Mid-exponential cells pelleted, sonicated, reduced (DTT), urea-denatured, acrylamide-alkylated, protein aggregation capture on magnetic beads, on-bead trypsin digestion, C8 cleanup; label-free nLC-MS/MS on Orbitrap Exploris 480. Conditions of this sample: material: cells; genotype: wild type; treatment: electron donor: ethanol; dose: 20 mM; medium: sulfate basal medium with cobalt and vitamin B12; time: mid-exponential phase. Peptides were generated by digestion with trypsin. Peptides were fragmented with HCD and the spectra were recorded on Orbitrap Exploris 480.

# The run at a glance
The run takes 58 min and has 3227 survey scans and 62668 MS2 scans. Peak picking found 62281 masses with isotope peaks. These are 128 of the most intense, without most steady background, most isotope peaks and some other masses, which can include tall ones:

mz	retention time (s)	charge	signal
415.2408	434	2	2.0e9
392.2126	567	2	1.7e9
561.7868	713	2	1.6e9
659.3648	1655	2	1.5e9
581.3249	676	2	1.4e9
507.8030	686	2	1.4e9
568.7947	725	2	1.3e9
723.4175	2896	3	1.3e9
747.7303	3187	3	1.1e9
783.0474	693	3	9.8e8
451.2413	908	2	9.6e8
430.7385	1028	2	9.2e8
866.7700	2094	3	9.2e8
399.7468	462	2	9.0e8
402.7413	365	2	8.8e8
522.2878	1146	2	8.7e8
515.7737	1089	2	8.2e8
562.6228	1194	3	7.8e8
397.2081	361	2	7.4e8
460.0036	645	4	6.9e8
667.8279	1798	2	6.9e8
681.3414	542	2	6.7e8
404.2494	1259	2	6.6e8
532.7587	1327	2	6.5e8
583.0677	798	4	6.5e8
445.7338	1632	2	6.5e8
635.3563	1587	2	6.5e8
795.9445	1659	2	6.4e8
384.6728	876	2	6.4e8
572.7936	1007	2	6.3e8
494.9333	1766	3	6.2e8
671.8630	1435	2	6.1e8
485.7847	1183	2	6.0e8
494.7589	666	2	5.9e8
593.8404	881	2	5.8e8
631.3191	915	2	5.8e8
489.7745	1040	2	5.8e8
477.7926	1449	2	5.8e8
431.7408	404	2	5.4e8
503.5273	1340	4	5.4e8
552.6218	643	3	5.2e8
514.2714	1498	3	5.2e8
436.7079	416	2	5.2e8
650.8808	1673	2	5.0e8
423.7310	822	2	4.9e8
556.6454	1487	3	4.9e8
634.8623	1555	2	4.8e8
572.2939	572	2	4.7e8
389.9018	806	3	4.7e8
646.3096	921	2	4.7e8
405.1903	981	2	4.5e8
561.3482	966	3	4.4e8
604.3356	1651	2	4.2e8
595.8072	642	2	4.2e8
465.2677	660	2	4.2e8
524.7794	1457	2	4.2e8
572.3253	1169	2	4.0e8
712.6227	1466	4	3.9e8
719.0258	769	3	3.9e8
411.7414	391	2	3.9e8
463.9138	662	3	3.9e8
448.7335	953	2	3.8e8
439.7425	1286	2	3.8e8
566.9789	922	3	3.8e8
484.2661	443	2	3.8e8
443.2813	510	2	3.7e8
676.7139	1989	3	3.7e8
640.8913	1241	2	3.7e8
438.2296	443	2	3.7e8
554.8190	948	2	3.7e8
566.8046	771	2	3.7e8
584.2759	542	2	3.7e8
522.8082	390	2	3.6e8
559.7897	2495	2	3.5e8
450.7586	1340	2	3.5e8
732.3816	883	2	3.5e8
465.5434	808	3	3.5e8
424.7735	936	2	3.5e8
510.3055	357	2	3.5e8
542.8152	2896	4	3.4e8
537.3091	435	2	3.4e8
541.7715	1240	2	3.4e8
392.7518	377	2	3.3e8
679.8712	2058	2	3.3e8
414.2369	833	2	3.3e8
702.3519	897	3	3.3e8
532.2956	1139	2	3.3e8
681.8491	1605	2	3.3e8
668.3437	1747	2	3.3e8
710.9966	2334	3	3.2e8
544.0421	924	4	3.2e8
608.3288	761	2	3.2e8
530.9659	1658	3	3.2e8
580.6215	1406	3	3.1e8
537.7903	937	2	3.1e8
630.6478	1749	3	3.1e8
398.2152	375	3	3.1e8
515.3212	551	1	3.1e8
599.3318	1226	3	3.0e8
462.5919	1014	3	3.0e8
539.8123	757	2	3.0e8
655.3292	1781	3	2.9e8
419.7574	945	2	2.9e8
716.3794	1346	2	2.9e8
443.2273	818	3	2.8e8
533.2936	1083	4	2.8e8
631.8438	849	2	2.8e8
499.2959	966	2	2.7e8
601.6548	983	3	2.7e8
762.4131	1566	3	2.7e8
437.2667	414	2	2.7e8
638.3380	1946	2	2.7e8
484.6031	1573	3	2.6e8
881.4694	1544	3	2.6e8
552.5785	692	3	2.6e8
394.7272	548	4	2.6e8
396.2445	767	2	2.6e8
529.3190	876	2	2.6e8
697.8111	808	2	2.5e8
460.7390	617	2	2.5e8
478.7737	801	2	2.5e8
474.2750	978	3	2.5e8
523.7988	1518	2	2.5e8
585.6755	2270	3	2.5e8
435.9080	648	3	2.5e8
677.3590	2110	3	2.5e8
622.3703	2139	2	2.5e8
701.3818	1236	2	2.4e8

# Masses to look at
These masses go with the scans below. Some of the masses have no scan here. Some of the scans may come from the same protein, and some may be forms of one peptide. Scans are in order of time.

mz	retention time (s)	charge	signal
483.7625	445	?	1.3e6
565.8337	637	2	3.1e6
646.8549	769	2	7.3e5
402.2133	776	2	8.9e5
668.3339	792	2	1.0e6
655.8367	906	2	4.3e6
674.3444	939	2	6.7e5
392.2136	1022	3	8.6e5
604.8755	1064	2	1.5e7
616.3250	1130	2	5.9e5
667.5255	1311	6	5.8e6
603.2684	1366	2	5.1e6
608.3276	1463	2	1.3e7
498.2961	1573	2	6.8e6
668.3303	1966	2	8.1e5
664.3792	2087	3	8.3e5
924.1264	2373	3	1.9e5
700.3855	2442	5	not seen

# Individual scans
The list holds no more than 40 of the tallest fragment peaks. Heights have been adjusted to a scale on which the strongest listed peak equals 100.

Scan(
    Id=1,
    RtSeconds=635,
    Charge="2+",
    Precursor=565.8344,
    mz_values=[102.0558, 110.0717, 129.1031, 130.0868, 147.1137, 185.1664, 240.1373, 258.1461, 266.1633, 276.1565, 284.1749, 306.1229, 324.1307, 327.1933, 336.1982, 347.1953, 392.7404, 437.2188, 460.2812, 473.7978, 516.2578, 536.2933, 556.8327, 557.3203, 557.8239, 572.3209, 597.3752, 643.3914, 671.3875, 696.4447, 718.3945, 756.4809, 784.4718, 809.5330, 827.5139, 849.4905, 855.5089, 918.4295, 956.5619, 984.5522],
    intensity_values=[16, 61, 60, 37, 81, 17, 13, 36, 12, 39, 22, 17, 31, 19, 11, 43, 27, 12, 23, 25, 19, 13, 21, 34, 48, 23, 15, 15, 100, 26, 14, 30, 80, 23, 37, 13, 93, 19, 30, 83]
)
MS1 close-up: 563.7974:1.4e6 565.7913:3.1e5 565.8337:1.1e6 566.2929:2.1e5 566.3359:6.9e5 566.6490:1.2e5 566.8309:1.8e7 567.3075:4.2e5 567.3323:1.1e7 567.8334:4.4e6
Peptide candidates:
1) RGVGTTVLAEK | almost certain
Peak labels: 102.0558 imm E, 129.1031 y1-H2O+, 130.0868 y1-NH3+, 147.1137 y1+, 258.1461 y2-H2O+, 276.1565 y2+, 327.1933 b7-H2O++, 336.1982 b7++, 347.1953 y3+, 392.7404 b8++, 460.2812 y4+, 556.8327 p-H2O++, 557.3203 p-NH3++, 572.3209 b6+, 643.3914 a7+, 671.3875 b7+, 756.4809 a8+, 784.4718 b8+, 827.5139 a9+, 855.5089 b9+, 956.5619 a10+, 984.5522 b10+
Probable second peptide in the scan: EGHLVTVLHK (2+, m/z 566.83): 284.1749 y2+, 324.1307 b3+, 437.2188 b4+, 597.3752 y5+, 696.4447 y6+, 809.5330 y7+, 849.4905 b8+

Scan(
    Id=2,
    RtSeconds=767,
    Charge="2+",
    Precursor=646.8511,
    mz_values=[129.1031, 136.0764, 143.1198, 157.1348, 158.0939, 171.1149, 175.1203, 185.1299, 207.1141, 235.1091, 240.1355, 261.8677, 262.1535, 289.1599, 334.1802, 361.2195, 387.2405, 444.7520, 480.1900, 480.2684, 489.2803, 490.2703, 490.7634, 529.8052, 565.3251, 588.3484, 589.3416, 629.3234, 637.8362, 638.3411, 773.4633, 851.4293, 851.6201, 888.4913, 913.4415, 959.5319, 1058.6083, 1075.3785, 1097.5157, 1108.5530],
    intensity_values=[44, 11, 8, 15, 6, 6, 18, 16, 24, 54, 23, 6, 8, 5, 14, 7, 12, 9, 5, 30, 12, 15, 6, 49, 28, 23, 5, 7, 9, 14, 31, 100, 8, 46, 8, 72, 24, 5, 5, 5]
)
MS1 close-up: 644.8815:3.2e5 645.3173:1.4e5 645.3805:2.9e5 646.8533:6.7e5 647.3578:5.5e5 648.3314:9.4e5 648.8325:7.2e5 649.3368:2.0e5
Peptide candidates:
1) ALEKPISYESR | more likely than not
Peak labels: 136.0764 imm Y, 157.1348 a2+, 158.0939 y1-NH3+, 175.1203 y1+, 185.1299 b2+, 262.1535 y2+, 361.2195 b7-H2O++, 490.2703 y8++, 637.8362 p-H2O++, 638.3411 p-NH3++, 851.4293 y7+, 1108.5530 y9+

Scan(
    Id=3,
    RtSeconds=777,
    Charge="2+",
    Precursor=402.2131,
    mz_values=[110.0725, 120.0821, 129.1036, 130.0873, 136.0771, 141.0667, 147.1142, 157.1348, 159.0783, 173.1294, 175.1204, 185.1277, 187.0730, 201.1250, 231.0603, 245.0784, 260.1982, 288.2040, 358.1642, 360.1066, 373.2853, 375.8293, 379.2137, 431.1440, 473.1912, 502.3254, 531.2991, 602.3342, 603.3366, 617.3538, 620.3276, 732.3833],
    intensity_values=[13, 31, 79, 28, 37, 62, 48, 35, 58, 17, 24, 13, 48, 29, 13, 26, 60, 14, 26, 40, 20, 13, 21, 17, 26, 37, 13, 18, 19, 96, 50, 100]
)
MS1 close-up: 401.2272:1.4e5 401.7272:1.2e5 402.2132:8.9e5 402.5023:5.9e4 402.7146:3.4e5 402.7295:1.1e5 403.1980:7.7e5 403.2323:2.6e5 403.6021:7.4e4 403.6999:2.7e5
Peptide candidates:
1) ADDEILK | almost certain
Peak labels: 129.1036 y1-H2O+, 130.0873 y1-NH3+, 147.1142 y1+, 159.0783 a2+, 187.0730 b2+, 245.0784 DE internal, 260.1982 y2+, 358.1642 DEI internal, 360.1066 DDE internal, 373.2853 y3+, 431.1440 b4+, 473.1912 DDEI internal, 502.3254 y4+, 617.3538 y5+, 732.3833 y6+

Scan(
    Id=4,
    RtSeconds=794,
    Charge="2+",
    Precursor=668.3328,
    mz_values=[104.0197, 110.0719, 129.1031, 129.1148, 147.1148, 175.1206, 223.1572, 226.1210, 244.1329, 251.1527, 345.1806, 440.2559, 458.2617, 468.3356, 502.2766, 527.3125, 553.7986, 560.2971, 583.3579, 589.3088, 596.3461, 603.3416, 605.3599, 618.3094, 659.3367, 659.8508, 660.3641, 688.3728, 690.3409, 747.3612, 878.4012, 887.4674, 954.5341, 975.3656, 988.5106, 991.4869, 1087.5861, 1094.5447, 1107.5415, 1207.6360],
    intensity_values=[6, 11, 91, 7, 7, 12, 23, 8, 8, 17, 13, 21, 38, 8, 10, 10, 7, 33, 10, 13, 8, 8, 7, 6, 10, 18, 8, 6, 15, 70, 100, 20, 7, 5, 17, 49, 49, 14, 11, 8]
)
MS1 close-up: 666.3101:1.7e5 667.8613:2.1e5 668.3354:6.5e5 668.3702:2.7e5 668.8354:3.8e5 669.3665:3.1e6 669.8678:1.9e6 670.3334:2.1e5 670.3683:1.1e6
Peptide candidates:
1) TDKLMGGMGQAAR | almost certain
Peak labels: 129.1148 imm R, 175.1206 y1+, 244.1329 DK internal, 345.1806 b3+, 440.2559 b4-H2O+, 458.2617 b4+, 502.2766 y5+, 560.2971 y11++, 589.3088 b5+, 659.3367 p-H2O++, 690.3409 y7+, 747.3612 y8+, 878.4012 y9+, 991.4869 y10+

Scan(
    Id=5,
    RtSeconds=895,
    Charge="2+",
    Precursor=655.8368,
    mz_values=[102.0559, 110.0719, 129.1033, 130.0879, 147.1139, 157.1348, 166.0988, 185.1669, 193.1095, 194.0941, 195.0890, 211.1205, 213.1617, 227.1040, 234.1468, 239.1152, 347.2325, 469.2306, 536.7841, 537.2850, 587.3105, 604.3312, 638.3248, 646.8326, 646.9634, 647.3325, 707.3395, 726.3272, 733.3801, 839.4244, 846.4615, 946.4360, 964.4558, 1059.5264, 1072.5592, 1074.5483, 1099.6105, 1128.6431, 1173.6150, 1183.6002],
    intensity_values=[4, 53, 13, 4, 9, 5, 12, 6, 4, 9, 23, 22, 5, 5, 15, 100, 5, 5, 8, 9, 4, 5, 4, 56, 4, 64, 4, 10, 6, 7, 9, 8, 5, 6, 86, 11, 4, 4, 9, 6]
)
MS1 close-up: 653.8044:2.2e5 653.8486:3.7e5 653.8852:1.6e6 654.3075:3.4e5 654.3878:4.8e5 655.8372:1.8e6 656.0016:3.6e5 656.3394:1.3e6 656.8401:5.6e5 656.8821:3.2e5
Peptide candidates:
1) HTPEIEQELSK | almost certain
Peak labels: 102.0559 imm E, 110.0719 imm H, 129.1033 y1-H2O+, 130.0879 y1-NH3+, 147.1139 y1+, 211.1205 a2+, 227.1040 PE internal, 234.1468 y2+, 239.1152 b2+, 347.2325 y3+, 469.2306 PEIE internal, 536.7841 y9++, 537.2850 y9++ M+1, 587.3105 y10++, 604.3312 y5+, 646.8326 p-H2O++, 647.3325 p-NH3++, 707.3395 b6+, 733.3801 y6+, 846.4615 y7+, 946.4360 b8-H2O+, 964.4558 b8+, 1059.5264 b9-H2O+, 1072.5592 y9+, 1173.6150 y10+

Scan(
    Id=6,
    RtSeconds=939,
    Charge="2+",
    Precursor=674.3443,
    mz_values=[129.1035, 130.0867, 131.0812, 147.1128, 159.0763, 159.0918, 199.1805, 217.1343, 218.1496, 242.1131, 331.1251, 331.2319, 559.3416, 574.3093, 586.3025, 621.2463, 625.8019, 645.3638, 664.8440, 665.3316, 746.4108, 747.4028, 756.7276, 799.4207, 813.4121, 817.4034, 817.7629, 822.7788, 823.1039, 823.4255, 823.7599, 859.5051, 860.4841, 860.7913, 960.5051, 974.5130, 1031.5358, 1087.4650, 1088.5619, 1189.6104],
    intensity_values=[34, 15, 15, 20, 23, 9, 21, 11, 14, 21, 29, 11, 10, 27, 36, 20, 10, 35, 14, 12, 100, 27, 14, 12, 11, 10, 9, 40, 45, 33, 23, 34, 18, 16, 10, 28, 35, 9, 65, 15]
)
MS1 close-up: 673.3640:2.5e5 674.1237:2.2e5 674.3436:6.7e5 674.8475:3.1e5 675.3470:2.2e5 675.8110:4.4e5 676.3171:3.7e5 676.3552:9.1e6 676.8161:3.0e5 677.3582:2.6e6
Peptide candidates:
1) ASTGGDITANELAK | almost certain
Peak labels: 129.1035 y1-H2O+, 130.0867 y1-NH3+, 131.0812 a2+, 147.1128 y1+, 159.0763 b2+, 218.1496 y2+, 242.1131 b3-H2O+, 331.1251 TGGD internal, 331.2319 y3+, 574.3093 y5+, 586.3025 y12-H2O++, 645.3638 y6+, 665.3316 p-H2O++, 746.4108 y7+, 859.5051 y8+, 974.5130 y9+, 1031.5358 y10+, 1088.5619 y11+, 1189.6104 y12+

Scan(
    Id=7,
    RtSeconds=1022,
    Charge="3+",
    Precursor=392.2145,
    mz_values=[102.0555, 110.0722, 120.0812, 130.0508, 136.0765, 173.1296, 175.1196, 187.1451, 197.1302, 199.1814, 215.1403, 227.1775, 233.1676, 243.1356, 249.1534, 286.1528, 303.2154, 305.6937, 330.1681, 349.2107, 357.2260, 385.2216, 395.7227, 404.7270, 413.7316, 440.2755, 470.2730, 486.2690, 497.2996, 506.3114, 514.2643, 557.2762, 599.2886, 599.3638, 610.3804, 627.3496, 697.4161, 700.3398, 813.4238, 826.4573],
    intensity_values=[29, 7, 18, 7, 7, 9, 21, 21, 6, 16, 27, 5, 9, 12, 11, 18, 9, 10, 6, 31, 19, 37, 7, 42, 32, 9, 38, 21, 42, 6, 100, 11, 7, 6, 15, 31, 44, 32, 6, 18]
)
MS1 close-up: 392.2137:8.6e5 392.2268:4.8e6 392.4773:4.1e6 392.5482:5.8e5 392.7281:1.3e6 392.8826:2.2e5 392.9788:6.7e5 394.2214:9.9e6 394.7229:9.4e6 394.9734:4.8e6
Peptide candidates:
1) IFTITESAHR | highly likely
Peak labels: 102.0555 imm E, 110.0722 imm H, 120.0812 imm F, 175.1196 y1+, 233.1676 a2+, 599.2886 y5+, 700.3398 y6+, 813.4238 y7+
Probable second peptide in the scan: REVEILESLGHKR (4+, m/z 392.23): 286.1528 b2+, 303.2154 y2+, 385.2216 b3+, 440.2755 y3+, 514.2643 b4+, 610.3804 y5+, 627.3496 b5+, 826.4573 y7+

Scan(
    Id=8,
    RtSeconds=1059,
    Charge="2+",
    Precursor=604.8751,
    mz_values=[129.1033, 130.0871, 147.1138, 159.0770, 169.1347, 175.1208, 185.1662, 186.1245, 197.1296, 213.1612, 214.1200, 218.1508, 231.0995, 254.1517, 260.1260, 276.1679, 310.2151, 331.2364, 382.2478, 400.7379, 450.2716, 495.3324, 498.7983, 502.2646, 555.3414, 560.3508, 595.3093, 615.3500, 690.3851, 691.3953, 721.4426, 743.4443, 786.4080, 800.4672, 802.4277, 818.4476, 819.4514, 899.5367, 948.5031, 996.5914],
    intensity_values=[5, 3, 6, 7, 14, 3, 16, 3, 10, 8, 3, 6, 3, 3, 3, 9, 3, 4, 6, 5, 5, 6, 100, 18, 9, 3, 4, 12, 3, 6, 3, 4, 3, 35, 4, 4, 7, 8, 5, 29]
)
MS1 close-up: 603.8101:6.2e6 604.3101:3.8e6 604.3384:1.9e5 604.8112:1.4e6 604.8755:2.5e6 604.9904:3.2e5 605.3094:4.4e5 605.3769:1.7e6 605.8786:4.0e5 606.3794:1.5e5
Peptide candidates:
1) VLPVGKLPETR | almost certain
Peak labels: 169.1347 PV-CO internal, 175.1208 y1+, 185.1662 a2+, 186.1245 GK internal, 197.1296 PV internal, 213.1612 b2+, 231.0995 ET internal, 254.1517 PVG internal, 276.1679 y2+, 310.2151 b3+, 382.2478 PVGK internal, 400.7379 y7++, 450.2716 y8++, 495.3324 PVGKL internal, 498.7983 y9++, 502.2646 y4+, 555.3414 y10++, 615.3500 y5+, 743.4443 y6+, 800.4672 y7+, 899.5367 y8+, 996.5914 y9+
Probable second peptide in the scan: TGTEQMEVLAK (2+, m/z 603.81): 147.1138 y1+, 159.0770 b2+, 218.1508 y2+, 260.1260 b3+, 331.2364 y3+, 690.3851 y6+, 818.4476 y7+

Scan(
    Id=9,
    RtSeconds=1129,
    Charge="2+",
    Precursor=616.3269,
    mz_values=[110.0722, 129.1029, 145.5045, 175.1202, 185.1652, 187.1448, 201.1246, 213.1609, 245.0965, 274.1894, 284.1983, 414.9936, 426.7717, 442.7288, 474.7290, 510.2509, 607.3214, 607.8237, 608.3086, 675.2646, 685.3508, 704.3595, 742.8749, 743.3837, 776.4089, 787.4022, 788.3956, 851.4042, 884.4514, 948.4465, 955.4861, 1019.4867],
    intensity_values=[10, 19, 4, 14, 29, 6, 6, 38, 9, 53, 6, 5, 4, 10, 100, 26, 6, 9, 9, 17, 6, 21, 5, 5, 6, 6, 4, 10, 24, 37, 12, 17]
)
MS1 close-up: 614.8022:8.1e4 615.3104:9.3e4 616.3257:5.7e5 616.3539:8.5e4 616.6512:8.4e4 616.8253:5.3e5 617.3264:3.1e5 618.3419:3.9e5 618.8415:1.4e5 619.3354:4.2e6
Peptide candidates:
1) LVAPM(ox)SVEDVR | almost certain
Peak labels: 175.1202 y1+, 185.1652 a2+, 213.1609 b2+, 245.0965 PM(ox) internal, 274.1894 y2+, 284.1983 b3+, 442.7288 y8-CH4SO++, 474.7290 y8++, 510.2509 y9++, 607.3214 p-H2O++, 607.8237 p-H2O++ M+1, 675.2646 PM(ox)SVED internal, 704.3595 y6+, 787.4022 y7-CH4SO+, 851.4042 y7+, 884.4514 y8-CH4SO+, 948.4465 y8+, 955.4861 y9-CH4SO+, 1019.4867 y9+

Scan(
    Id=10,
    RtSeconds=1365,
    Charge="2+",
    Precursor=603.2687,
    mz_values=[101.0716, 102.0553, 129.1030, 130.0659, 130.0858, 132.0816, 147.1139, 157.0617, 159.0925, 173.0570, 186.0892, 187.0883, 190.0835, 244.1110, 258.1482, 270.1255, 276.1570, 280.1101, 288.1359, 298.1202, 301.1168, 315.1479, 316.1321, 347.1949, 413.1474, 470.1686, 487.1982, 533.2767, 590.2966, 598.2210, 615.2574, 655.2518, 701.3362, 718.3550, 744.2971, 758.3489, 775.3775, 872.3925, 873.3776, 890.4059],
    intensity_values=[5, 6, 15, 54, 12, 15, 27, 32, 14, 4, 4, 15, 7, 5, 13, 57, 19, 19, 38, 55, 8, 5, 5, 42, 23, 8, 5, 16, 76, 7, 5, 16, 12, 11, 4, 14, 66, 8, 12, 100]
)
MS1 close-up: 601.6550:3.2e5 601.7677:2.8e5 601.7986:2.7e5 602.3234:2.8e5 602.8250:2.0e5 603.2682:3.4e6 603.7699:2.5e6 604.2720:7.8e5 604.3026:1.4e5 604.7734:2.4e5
Peptide candidates:
1) EWDGQGWAEK | almost certain
Peak labels: 101.0716 imm Q, 102.0553 a1+, 129.1030 y1-H2O+, 130.0858 y1-NH3+, 147.1139 y1+, 159.0925 imm W, 173.0570 DG internal, 186.0892 GQ internal, 244.1110 GW internal, 258.1482 y2-H2O+, 276.1570 y2+, 288.1359 a2+, 298.1202 b2-H2O+, 301.1168 DGQ internal, 315.1479 GWA internal, 316.1321 b2+, 347.1949 y3+, 413.1474 b3-H2O+, 470.1686 b4-H2O+, 487.1982 WDGQ internal, 533.2767 y4+, 590.2966 y5+, 655.2518 b6-H2O+, 701.3362 y6-NH3+, 718.3550 y6+, 758.3489 y7-NH3+, 775.3775 y7+, 872.3925 y8-H2O+, 873.3776 y8-NH3+, 890.4059 y8+

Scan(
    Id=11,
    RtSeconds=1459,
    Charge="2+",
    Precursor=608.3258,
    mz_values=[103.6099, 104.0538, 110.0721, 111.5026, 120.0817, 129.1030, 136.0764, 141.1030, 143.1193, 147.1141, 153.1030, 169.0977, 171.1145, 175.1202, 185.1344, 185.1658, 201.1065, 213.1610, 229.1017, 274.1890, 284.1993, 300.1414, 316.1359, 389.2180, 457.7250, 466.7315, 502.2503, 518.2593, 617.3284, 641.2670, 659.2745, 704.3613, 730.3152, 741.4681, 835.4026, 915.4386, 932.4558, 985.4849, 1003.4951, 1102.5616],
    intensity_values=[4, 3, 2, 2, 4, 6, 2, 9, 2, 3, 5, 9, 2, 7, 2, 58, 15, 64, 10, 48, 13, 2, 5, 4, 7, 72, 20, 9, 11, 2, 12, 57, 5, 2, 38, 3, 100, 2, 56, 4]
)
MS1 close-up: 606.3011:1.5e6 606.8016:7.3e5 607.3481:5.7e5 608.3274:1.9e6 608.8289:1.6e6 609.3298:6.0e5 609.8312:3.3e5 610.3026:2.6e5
Against scan 9, the neutral mass is about 16.00 Da lighter. Shared peaks include that scan's b2+, b3+, y1+, y2+ and y6+. Shifted by that mass, divided by the ion's charge: scan 9's y7+ to 835.4026, y8+ to 932.4558, y8++ to 466.7315, y9+ to 1003.4951, y9++ to 502.2503.
Peptide candidates:
1) LVAPMSVEDVR | almost certain
Peak labels: 104.0538 imm M, 141.1030 AP-CO internal, 143.1193 VA-CO internal, 169.0977 AP internal, 171.1145 VA internal, 175.1202 y1+, 185.1658 a2+, 201.1065 PM-CO internal, 213.1610 b2+, 229.1017 PM internal, 274.1890 y2+, 284.1993 b3+, 300.1414 APM internal, 316.1359 PMS internal, 389.2180 y3+, 457.7250 y8-H2O++, 466.7315 y8++, 502.2503 y9++, 518.2593 y4+, 617.3284 y5+, 659.2745 PMSVED internal, 704.3613 y6+, 835.4026 y7+, 932.4558 y8+, 985.4849 y9-H2O+, 1003.4951 y9+, 1102.5616 y10+

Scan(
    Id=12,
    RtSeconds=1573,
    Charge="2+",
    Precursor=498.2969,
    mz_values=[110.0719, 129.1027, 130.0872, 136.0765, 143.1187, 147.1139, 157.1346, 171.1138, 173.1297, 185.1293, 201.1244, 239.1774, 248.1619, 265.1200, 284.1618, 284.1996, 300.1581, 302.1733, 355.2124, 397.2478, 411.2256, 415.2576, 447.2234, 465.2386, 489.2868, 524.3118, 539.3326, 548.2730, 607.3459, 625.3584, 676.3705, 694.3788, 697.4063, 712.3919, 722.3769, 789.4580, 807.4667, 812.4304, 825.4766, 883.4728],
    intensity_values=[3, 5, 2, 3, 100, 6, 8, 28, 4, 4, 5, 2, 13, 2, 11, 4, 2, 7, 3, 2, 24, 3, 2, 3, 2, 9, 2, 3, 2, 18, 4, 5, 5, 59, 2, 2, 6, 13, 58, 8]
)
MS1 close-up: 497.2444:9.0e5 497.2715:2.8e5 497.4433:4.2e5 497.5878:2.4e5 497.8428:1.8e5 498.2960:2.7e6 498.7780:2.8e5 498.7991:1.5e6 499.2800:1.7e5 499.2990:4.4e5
Peptide candidates:
1) GILSTIYTK | almost certain
Peak labels: 129.1027 y1-H2O+, 130.0872 y1-NH3+, 136.0765 imm Y, 143.1187 a2+, 147.1139 y1+, 171.1138 b2+, 173.1297 LS-CO internal, 201.1244 LS internal, 248.1619 y2+, 265.1200 YT internal, 284.1618 LST-H2O internal, 284.1996 b3+, 302.1733 LST internal, 411.2256 y3+, 415.2576 ILST internal, 465.2386 STIY internal, 489.2868 p-H2O++, 524.3118 y4+, 607.3459 y5-H2O+, 625.3584 y5+, 694.3788 y6-H2O+, 712.3919 y6+, 807.4667 y7-H2O+, 825.4766 y7+

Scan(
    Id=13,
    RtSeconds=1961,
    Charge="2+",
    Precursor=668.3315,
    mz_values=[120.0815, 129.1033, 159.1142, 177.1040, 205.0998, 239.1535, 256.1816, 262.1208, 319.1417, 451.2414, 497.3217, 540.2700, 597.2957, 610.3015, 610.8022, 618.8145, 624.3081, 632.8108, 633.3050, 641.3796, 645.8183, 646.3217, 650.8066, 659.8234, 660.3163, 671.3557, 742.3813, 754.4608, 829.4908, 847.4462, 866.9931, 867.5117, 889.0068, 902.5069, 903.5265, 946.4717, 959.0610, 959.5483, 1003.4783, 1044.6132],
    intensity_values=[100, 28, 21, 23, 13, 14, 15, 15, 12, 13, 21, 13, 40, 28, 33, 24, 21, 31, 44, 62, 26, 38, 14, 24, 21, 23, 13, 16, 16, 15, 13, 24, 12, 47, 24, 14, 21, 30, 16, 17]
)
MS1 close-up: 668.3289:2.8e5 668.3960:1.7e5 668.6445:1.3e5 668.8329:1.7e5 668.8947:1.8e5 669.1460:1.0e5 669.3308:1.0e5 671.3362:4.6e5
Peptide candidates:
1) TDKLMGGMGQAAR | about even
Peak labels: 633.3050 y6+, 646.3217 b6+, 659.8234 p-NH3++

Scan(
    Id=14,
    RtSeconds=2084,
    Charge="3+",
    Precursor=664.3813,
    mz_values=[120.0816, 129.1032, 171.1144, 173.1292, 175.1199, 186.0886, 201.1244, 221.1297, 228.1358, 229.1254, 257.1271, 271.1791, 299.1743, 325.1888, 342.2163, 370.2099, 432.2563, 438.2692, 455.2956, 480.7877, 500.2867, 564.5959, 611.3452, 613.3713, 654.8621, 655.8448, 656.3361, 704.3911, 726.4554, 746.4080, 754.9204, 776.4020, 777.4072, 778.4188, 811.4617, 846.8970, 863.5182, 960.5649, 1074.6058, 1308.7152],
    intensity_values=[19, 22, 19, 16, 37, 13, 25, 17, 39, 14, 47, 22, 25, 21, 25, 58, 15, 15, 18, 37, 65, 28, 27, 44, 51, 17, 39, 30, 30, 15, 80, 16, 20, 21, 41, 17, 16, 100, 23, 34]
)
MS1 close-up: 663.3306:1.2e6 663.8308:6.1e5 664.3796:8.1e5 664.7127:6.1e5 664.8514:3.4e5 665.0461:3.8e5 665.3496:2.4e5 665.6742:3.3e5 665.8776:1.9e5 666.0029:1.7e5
Peptide candidates:
1) LGGAAITVSFNPHLLPIDR | almost certain
Peak labels: 120.0816 imm F, 171.1144 b2+, 173.1292 TV-CO internal, 175.1199 y1+, 186.0886 GGA internal, 201.1244 TV internal, 228.1358 b3+, 257.1271 GGAA internal, 271.1791 a4+, 299.1743 b4+, 342.2163 a5+, 370.2099 b5+, 432.2563 y7++, 480.7877 y8++, 500.2867 y4+, 611.3452 y10++, 613.3713 y5+, 654.8621 y11++, 704.3911 y12++, 726.4554 y6+, 746.4080 y13-NH3++, 754.9204 y13++, 811.4617 y14++, 863.5182 y7+, 960.5649 y8+, 1074.6058 y9+, 1308.7152 y11+

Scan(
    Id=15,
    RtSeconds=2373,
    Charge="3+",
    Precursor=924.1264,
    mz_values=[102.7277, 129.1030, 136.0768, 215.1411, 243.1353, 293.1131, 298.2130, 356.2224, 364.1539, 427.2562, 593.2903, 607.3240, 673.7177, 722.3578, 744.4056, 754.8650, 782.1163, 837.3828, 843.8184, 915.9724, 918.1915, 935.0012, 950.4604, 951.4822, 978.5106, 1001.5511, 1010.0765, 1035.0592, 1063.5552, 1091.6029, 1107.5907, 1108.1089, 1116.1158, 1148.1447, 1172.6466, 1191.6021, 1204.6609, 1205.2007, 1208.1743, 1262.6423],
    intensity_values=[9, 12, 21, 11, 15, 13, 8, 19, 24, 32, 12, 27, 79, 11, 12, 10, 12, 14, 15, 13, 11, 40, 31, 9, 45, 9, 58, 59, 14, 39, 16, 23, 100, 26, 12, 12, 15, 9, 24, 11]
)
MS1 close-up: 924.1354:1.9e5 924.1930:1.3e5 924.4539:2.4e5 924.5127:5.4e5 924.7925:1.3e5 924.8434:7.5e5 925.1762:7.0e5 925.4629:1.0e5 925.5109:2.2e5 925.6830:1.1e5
Peptide candidates:
1) MPIKSVDEMTAYAAAQIIDDPAYTR | highly likely
Peak labels: 136.0768 imm Y, 593.2903 b11-H2O++, 607.3240 y5+, 722.3578 y6+, 754.8650 b14++, 837.3828 y7+, 950.4604 y8+, 1063.5552 y9+, 1191.6021 y10+, 1262.6423 y11+

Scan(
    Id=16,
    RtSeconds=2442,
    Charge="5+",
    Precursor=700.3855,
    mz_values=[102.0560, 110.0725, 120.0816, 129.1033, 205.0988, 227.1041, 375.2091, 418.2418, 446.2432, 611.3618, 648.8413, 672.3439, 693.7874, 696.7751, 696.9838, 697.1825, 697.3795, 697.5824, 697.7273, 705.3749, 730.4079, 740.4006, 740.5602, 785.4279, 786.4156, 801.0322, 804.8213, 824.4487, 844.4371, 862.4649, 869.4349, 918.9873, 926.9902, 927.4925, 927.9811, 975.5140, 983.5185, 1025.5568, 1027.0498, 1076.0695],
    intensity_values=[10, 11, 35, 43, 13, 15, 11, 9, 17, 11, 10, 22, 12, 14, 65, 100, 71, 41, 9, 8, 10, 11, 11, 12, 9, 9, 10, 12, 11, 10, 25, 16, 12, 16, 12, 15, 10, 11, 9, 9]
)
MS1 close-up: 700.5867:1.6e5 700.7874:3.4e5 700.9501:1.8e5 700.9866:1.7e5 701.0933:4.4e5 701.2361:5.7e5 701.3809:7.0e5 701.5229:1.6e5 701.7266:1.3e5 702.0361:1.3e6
Peptide candidates: no confident match

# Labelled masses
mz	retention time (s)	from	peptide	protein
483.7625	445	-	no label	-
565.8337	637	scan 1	RGVGTTVLAEK	Dihydroxyacetone kinase subunit DhaK (A0A4P6HQT4)
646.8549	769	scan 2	ALEKPISYESR (uncertain)	Tail tape measure protein (A0A4P6HNM6), if the peptide is right
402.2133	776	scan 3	ADDEILK	Dihydroxyacetone kinase subunit DhaK (A0A4P6HQT4)
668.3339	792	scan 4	TDKLMGGMGQAAR	Tail tape measure protein (A0A4P6HNM6)
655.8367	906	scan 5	HTPEIEQELSK	argC
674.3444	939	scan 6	ASTGGDITANELAK	Tail tape measure protein (A0A4P6HNM6)
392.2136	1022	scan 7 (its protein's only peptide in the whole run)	IFTITESAHR	SAM-dependent methyltransferase (A0A4P6HNI2) (rests on one peptide)
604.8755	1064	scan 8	VLPVGKLPETR	argC
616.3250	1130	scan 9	LVAPM(ox)SVEDVR	argC
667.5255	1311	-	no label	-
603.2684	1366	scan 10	EWDGQGWAEK	Dihydroxyacetone kinase subunit DhaK (A0A4P6HQT4)
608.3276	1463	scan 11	LVAPMSVEDVR	argC
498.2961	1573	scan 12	GILSTIYTK	argC
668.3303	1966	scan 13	TDKLMGGMGQAAR (uncertain)	Tail tape measure protein (A0A4P6HNM6), if the peptide is right
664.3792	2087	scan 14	LGGAAITVSFNPHLLPIDR	argC
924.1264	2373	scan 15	MPIKSVDEMTAYAAAQIIDDPAYTR	Dihydroxyacetone kinase subunit DhaK (A0A4P6HQT4)
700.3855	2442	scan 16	no label	-

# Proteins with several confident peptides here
- Scans 1, 3, 10 and 15: 4 peptides of Dihydroxyacetone kinase subunit DhaK (C3Y92_15460, A0A4P6HQT4, Solidesulfovibrio carbinolicus). These scans cover residues 148-158, 226-250, 254-263 and 333-339 of its 352 residues.
- Scans 4 and 6: 2 peptides of Tail tape measure protein (C3Y92_13895, A0A4P6HNM6, Solidesulfovibrio carbinolicus). These scans cover residues 63-75 and 222-235 of its 691 residues. Scans 2 and 13 may belong here too.
- Scans 5, 8, 9, 11, 12 and 14: 5 peptides of N-acetyl-gamma-glutamyl-phosphate reductase (argC, A0A4P6HQL1, Solidesulfovibrio carbinolicus). These scans cover residues 215-264 and 279-289 of its 350 residues.